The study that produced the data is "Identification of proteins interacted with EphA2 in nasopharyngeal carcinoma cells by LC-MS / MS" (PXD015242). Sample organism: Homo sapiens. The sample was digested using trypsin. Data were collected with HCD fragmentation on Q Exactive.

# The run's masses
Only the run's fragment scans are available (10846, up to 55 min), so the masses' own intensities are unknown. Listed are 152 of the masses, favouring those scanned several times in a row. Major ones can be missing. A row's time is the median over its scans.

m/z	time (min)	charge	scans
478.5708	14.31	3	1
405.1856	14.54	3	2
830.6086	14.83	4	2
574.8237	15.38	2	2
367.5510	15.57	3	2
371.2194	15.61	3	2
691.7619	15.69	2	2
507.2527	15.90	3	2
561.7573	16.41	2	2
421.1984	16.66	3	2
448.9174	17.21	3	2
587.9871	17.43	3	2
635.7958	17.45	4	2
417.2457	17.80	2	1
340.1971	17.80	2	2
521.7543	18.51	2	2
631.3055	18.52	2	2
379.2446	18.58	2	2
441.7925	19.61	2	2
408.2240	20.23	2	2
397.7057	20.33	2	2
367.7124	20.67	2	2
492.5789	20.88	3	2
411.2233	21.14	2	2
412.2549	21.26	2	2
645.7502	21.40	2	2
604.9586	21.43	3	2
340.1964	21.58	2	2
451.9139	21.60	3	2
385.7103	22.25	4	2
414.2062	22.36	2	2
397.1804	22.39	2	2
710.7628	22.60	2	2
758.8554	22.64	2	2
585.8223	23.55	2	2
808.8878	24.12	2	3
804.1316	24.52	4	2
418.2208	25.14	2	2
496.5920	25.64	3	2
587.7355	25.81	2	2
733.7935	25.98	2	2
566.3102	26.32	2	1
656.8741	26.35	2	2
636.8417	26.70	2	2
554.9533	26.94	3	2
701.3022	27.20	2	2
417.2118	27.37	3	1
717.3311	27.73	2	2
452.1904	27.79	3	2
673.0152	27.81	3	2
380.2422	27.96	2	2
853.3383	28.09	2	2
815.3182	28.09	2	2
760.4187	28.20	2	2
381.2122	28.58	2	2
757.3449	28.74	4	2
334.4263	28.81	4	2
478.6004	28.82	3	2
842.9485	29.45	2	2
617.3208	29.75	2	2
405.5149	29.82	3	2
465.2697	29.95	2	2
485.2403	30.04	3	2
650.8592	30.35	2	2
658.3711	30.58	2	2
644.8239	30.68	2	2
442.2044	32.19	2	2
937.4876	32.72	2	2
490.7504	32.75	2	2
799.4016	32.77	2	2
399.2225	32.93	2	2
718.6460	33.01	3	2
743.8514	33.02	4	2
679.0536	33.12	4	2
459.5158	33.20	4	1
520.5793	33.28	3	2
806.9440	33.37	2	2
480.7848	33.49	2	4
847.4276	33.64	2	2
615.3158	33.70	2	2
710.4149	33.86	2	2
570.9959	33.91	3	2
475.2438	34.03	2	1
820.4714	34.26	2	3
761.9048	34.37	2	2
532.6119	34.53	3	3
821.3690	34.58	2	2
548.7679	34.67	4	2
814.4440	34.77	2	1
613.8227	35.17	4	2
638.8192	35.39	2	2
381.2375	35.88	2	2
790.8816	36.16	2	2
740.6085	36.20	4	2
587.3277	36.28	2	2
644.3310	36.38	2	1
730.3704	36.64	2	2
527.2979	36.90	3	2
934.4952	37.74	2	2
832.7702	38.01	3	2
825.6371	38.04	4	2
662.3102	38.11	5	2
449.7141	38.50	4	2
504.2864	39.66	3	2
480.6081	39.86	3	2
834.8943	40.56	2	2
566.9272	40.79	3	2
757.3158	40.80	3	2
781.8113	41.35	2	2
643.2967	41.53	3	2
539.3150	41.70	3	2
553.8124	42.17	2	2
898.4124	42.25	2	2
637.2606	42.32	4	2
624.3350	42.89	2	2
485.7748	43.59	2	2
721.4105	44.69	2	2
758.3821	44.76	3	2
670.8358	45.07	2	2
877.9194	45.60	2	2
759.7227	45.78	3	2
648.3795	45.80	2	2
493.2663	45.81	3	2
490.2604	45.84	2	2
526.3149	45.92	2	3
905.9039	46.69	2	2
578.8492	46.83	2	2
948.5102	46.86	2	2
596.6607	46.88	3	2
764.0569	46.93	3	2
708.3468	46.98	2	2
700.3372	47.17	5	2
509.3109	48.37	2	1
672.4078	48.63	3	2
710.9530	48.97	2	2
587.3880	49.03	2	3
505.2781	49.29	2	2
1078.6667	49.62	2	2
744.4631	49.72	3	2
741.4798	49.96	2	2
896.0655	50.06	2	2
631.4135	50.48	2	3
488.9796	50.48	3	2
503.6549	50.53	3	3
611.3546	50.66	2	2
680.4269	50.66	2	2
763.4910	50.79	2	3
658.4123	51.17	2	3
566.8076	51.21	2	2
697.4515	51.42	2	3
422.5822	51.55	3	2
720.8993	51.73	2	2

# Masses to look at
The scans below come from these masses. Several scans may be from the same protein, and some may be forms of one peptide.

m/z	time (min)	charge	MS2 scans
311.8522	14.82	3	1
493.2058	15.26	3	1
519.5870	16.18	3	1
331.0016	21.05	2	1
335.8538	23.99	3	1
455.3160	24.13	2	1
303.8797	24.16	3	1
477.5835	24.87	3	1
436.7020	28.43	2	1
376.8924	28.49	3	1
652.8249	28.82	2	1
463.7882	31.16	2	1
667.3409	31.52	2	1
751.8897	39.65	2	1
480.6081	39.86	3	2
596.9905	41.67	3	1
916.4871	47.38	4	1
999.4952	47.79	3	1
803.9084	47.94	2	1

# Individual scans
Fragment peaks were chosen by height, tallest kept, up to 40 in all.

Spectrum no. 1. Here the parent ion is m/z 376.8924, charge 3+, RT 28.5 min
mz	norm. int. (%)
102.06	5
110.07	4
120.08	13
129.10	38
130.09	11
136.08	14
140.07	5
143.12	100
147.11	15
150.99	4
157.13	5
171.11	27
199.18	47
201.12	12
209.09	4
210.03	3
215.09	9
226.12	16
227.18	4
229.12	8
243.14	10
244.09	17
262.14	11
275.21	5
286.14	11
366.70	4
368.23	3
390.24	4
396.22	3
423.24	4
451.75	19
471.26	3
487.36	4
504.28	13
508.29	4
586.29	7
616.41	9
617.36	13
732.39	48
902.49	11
First choice: IIAVDINKDK (about even, 60%); or IIGIDLNKDK (less likely, 30%)
The evidence is split between these peptides.
Annotated peaks (best match):
mz,ion
732.39,y6
199.18,a2
129.10,y1-18
451.75,y8^2
147.11,y1
504.28,y4
617.36,y5
262.14,y2
286.14,AVD internal
130.09,y1-17
902.49,y8
508.29,y9^2
227.18,b2
390.24,y3
366.70,y6^2
471.26,DINK internal

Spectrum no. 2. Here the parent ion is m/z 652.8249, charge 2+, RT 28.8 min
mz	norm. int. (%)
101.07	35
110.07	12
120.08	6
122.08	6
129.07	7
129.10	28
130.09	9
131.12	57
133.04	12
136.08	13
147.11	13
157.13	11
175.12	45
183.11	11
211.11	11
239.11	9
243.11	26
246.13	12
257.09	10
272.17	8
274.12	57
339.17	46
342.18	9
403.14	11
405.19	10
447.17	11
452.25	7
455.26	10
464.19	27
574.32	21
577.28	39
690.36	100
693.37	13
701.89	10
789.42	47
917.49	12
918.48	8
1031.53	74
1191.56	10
First choice: IC(cam)NQVLVC(cam)E(me)R (less likely, 25%)
Annotated peaks:
mz,ion
690.36,y5
1031.53,y8
274.12,b2
789.42,y6
175.12,y1
577.28,y4
101.07,immonium Q
243.11,NQ internal
917.49,y7
133.04,immonium C(cam)
246.13,a2
403.14,C(cam)NQ internal
1191.56,y9
455.26,NQVL internal
342.18,NQV internal

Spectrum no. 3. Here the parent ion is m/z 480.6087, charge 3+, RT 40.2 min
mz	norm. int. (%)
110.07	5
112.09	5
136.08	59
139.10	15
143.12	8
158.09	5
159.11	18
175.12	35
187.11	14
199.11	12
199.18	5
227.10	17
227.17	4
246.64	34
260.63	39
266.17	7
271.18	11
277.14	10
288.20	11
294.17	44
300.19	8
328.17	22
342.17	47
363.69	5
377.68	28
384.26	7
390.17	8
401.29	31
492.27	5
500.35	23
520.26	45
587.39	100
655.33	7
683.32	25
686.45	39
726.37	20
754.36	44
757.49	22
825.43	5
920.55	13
First choice: RHPEYAVSVLLR (almost certain, 99%)
Annotated peaks:
mz,ion
587.39,y5
136.08,immonium Y
342.17,b5^2
520.26,b4
754.36,b6
294.17,b2
686.45,y6
260.63,b4^2
175.12,y1
401.29,y3
377.68,b6^2
683.32,b5
500.35,y4
757.49,y7
726.37,a6
227.10,PE internal
187.11,b3-18^2
920.55,y8
199.11,PE-28 internal
271.18,y2-17
288.20,y2
277.14,b2-17
390.17,PEY internal
300.19,SVL internal
655.33,a5
384.26,y3-17
266.17,a2
492.27,a4
158.09,y1-17
199.18,LL-28 internal
110.07,immonium H
112.09,immonium R-17
227.17,LL internal

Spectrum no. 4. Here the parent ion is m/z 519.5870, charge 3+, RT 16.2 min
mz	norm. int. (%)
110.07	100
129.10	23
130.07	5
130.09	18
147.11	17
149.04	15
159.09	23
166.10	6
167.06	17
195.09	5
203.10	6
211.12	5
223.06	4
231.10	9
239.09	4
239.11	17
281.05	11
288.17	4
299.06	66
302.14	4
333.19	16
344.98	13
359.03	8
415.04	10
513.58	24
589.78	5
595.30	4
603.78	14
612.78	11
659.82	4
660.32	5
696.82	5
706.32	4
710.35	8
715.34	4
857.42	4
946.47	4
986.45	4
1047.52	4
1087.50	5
First choice: unidentified

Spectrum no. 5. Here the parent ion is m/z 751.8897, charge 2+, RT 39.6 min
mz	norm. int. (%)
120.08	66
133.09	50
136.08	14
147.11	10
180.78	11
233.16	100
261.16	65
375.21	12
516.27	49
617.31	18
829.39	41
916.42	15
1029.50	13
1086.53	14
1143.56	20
First choice: IFVGGLSPDTPE(me)EK (about even, 45%); or IFVGGLSPDTPEE(me)K (about even, 45%)
Same sequence; the site is what is uncertain.
Annotated peaks (best match):
mz,ion
233.16,a2
120.08,immonium F
261.16,b2
516.27,y4
829.39,y7
1143.56,y11
617.31,y5
916.42,y8
1086.53,y10
1029.50,y9
147.11,y1

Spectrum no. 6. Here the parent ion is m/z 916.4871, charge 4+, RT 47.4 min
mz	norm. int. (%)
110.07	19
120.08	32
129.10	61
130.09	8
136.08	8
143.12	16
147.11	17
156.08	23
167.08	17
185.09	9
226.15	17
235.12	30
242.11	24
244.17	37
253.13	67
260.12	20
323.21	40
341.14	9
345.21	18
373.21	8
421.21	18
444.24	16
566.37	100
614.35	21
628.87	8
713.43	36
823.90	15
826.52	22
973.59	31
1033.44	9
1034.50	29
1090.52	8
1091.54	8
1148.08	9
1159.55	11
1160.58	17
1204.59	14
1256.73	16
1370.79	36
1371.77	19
First choice: VDKTVAPSTC(pam)SKPTC(cam)PPPELLGGPSVFIFPPKPK (less likely, 35%)
Annotated peaks:
mz,ion
566.37,y5
129.10,y1-18
323.21,PPK internal
244.17,y2
713.43,y6
1370.79,y13
120.08,immonium F
973.59,y8
242.11,GPS internal
826.52,y7
614.35,b6
421.21,PPPE internal
1160.58,b11
167.08,PS-18 internal
226.15,y2-18
147.11,y1
444.24,b4
1256.73,y11
823.90,b15^2
185.09,PS internal
130.09,y1-17
1090.52,b20^2
628.87,y11^2

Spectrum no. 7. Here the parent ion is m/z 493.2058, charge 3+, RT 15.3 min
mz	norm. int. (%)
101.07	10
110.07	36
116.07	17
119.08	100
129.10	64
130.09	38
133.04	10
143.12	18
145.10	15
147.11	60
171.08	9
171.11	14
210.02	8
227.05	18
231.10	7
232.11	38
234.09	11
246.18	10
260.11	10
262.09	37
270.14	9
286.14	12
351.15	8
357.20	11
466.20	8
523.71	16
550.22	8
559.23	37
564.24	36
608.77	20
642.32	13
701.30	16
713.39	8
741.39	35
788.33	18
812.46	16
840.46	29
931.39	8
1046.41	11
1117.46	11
First choice: TC(cam)VADE(me)SHAGC(cam)EK (highly likely, 90%)
Annotated peaks:
mz,ion
129.10,y1-18
147.11,y1
130.09,y1-17
232.11,C(cam)V-28 internal
262.09,b2
559.23,y10^2
564.24,y5
110.07,immonium H
608.77,y11^2
143.12,VA-28 internal
788.33,y7
701.30,y6
523.71,y9^2
171.11,VA internal
286.14,VAD internal
1046.41,y9
1117.46,y10
234.09,a2
133.04,immonium C(cam)
260.11,C(cam)V internal
931.39,y8
351.15,y6^2
550.22,y10-18^2
466.20,y8^2
231.10,E(me)S internal

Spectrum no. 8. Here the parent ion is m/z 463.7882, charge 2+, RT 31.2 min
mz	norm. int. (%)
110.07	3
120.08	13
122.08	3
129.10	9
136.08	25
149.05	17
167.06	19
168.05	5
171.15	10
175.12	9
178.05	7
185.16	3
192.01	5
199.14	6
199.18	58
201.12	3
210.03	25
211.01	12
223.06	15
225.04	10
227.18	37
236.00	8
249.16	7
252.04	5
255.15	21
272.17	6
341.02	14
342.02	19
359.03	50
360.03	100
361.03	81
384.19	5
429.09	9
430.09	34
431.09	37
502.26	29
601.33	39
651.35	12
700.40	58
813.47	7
First choice: unidentified

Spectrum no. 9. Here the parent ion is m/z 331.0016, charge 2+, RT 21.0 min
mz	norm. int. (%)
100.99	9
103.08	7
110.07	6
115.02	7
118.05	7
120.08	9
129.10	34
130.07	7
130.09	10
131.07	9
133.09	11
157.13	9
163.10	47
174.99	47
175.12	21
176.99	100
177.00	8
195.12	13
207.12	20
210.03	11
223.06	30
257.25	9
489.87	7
First choice: none found

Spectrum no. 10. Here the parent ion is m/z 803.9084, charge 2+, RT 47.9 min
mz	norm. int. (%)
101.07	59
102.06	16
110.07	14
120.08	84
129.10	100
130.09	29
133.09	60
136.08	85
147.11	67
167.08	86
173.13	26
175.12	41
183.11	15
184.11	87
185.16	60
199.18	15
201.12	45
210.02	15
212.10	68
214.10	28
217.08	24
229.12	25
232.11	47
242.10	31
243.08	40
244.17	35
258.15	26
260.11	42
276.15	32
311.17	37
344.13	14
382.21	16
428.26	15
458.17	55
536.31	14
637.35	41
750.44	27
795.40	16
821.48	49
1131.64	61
First choice: QMTDPNVALTFLEK (almost certain, 99%)
Annotated peaks:
mz,ion
129.10,y1-18
184.11,PN-28 internal
120.08,immonium F
212.10,PN internal
147.11,y1
1131.64,y10
101.07,a1
458.17,b4-18
821.48,y7
232.11,a2
260.11,b2
637.35,y5
243.08,b2-17
311.17,PNV internal
276.15,y2
242.10,b2-18
130.09,y1-17
750.44,y6
258.15,y2-18
217.08,TD internal
102.06,immonium E
382.21,PNVA internal
795.40,parent-17^2
344.13,b3-17
536.31,y4

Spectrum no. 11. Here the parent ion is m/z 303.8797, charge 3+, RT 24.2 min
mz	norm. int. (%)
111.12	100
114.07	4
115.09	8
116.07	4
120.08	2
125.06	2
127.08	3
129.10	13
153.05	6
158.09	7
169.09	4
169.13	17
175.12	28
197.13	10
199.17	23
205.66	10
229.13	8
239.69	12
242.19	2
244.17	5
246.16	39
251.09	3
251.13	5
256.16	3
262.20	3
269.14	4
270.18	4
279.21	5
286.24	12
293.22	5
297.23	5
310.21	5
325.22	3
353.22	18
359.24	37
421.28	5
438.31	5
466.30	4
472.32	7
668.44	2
First choice: KLLPAVLR (more likely than not, 75%)
Annotated peaks:
mz,ion
175.12,y1
169.13,b3-18^2
158.09,y1-17
242.19,b2
668.44,y6

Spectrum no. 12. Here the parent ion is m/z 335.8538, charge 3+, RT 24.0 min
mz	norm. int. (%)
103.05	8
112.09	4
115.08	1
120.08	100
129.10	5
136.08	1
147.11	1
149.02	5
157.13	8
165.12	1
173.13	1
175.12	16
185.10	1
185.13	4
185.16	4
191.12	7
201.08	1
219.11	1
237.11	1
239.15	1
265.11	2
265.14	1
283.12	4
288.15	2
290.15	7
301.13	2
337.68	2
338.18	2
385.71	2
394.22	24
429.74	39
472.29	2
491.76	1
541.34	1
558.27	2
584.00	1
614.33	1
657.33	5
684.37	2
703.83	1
First choice: FALVREDR (almost certain, 99%)
Annotated peaks:
mz,ion
120.08,immonium F
429.74,y7^2
394.22,y6^2
175.12,y1
157.13,AL-28 internal
191.12,a2
290.15,y2
657.33,y5-17
112.09,immonium R-17
185.13,AL internal
558.27,y4-17
288.15,y4^2
385.71,y6-17^2
337.68,y5^2
219.11,b2

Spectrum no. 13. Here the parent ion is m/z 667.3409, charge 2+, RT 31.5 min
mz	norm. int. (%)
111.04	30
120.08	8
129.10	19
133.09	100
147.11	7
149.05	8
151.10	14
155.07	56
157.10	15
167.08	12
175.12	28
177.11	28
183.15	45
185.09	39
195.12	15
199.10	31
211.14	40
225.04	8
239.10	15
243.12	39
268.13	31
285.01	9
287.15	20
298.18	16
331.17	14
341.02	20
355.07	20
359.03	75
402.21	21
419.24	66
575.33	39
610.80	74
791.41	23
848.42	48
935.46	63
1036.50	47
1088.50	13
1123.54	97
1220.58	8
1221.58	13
First choice: LPSTSGSEGVPFR (almost certain, 99%)
Annotated peaks:
mz,ion
1123.54,y11
610.80,y12^2
419.24,y3
935.46,y9
848.42,y8
1036.50,y10
183.15,a2
211.14,b2
185.09,PS internal
575.33,y5
175.12,y1
791.41,y7
402.21,y3-17
129.10,GV-28 internal
298.18,b3
157.10,GV internal
167.08,PS-18 internal
120.08,immonium F
1220.58,y12

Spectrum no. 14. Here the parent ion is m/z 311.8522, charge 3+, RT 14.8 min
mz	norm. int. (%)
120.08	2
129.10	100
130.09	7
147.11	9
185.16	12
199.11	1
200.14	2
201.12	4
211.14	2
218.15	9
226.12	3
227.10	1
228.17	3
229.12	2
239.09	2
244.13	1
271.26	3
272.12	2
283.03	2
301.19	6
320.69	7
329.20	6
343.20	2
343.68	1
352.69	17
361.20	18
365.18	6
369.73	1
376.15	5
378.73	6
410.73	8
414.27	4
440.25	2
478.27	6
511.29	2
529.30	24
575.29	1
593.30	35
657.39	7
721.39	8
First choice: IVKDIM(ox)AK (almost certain, 98%)
Annotated peaks:
mz,ion
129.10,y1-18
593.30,y5
529.30,y5-64
361.20,y6^2
352.69,y6-17^2
185.16,a2
147.11,y1
218.15,y2
721.39,y6
410.73,y7^2
657.39,y6-64
130.09,y1-17
365.18,y3
329.20,y6-64^2
478.27,y4
301.19,y3-64
378.73,y7-64^2
376.15,DIM(ox) internal
201.12,y2-17
228.17,VK internal
229.12,DI internal
343.20,VKD internal
200.14,y2-18
575.29,y5-18
244.13,KD internal

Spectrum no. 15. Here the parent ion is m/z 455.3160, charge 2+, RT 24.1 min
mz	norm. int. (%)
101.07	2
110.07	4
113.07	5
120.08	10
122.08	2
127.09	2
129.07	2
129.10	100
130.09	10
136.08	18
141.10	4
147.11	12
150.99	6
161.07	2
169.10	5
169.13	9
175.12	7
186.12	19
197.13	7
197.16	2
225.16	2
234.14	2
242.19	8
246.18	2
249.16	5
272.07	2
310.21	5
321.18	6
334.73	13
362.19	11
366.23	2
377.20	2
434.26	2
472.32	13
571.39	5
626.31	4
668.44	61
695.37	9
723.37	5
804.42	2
First choice: KLLPAVLR (about even, 55%); or KLPLAVLR (less likely, 10%)
Two adjacent residues could be the other way round.
Annotated peaks (best match):
mz,ion
668.44,y6
334.73,y6^2
242.19,b2
175.12,y1
225.16,b2-17

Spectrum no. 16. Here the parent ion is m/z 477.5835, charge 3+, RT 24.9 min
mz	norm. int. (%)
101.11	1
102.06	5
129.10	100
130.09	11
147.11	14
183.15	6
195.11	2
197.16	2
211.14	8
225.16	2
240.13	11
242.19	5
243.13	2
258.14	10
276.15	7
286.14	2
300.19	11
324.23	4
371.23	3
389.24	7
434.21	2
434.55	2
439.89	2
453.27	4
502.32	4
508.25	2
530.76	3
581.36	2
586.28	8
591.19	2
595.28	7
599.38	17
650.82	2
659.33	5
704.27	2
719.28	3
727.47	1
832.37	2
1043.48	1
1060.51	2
First choice: none found

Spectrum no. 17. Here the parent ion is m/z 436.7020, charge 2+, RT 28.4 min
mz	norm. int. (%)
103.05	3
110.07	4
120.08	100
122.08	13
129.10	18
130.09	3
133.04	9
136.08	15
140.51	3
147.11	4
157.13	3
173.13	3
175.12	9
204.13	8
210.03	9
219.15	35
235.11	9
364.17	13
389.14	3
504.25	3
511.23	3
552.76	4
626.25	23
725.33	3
First choice: FVDFC(cam)GK (almost certain, 99%)
Annotated peaks:
mz,ion
120.08,immonium F
219.15,a2
626.25,y5
129.10,y1-18
364.17,y3
133.04,immonium C(cam)
204.13,y2
147.11,y1
511.23,y4
725.33,y6
130.09,y1-17

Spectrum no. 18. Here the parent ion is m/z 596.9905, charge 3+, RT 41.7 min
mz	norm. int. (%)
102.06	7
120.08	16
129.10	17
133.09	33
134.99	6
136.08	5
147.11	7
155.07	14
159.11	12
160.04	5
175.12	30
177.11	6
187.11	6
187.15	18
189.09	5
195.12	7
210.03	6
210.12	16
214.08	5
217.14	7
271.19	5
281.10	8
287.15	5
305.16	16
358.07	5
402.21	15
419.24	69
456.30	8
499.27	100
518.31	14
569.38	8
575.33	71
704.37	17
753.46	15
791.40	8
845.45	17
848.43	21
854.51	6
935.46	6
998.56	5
Relative to scan 13, the neutral mass is about 455.28 Da heavier. Shared peaks include scan 13's y1, y3, y5, y7, y8 and y9. Shifted by that mass: scan 13's b3 to 753.46 (b7 here).
First choice: VSIRLPSTSGSEGVPFR (almost certain, 99%)
Annotated peaks:
mz,ion
575.33,y5
419.24,y3
175.12,y1
848.43,y8
845.45,y16^2
704.37,y6
305.16,y2-17
120.08,immonium F
210.12,y3^2
402.21,y3-17
753.46,b7
518.31,y4
159.11,a2
456.30,b4
569.38,b5
791.40,y7
102.06,immonium E
935.46,y9
854.51,b8
187.11,b2
998.56,b10
189.09,ST internal

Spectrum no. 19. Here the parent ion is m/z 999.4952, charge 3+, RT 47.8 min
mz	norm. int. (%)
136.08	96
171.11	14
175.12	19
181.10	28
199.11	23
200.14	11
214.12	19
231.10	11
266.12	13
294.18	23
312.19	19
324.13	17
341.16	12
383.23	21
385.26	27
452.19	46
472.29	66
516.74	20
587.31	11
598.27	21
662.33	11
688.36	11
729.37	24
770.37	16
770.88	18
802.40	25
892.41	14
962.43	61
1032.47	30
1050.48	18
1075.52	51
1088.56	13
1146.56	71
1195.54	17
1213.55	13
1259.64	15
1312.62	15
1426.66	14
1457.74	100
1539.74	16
First choice: ADHQPLTEASYVNLPTIALC(cam)NTDSPLR (almost certain, 99%)
Annotated peaks:
mz,ion
1457.74,y13
136.08,immonium Y
1146.56,y10
472.29,y4
962.43,y8
1075.52,y9
452.19,b4
1032.47,b10-18
181.10,PT-18 internal
385.26,y3
802.40,y7
729.37,y13^2
294.18,PLT-18 internal
199.11,PT internal
598.27,b11-18^2
383.23,PTIA internal
516.74,b10-18^2
214.12,VN internal
175.12,y1
312.19,PLT internal
770.88,b14^2 isotope
1050.48,b10
1195.54,b11-18
324.13,b3
770.37,b14^2
1539.74,b14
1312.62,b12
1259.64,y11
1426.66,b13
171.11,PT-28 internal
892.41,b8
1213.55,b11
266.12,HQ internal
688.36,y6
231.10,TE internal
662.33,b6
587.31,y5

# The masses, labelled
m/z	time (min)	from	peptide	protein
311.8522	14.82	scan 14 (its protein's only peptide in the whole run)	IVKDIM(ox)AK	PGK2 (rests on one peptide)
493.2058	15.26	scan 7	TC(cam)VADE(me)SHAGC(cam)EK	ALB of Bos taurus, a contaminant
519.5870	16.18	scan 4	unknown	-
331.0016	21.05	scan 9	unknown	-
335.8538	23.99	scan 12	FALVREDR	A1BG
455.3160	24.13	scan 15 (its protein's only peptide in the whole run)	KLLPAVLR (uncertain)	SBF1, if the peptide is right (rests on one peptide)
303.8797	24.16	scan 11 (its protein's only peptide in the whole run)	KLLPAVLR (uncertain)	SBF1, if the peptide is right (rests on one peptide)
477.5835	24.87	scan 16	unknown	-
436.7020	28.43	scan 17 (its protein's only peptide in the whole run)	FVDFC(cam)GK	LRRC58 (rests on one peptide)
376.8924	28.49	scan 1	IIAVDINKDK (uncertain)	-
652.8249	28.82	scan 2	IC(cam)NQVLVC(cam)E(me)R (only a guess)	SUCLA2, if the peptide is right
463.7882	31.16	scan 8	unknown	-
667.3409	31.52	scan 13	LPSTSGSEGVPFR	EPHA2
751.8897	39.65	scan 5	IFVGGLSPDTPE(me)EK (site uncertain)	HNRNPD
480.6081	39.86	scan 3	RHPEYAVSVLLR	ALB of Bos taurus, a contaminant
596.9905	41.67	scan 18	VSIRLPSTSGSEGVPFR	EPHA2
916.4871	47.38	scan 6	VDKTVAPSTC(pam)SKPTC(cam)PPPELLGGPSVFIFPPKPK (only a guess)	-
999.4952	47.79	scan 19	ADHQPLTEASYVNLPTIALC(cam)NTDSPLR	RPSA (or a close relative)
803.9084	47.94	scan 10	QMTDPNVALTFLEK	PSMD13

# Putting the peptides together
- Scans 3 and 7: 2 peptides of Albumin (ALB, P02769, Bos taurus), a common contaminant. These scans cover residues 76-88 and 360-371 of its 607 residues.
- Scans 13 and 18: 2 peptides of Ephrin type-A receptor 2 (EPHA2, P29317). These scans cover residues 891-907 of its 976 residues.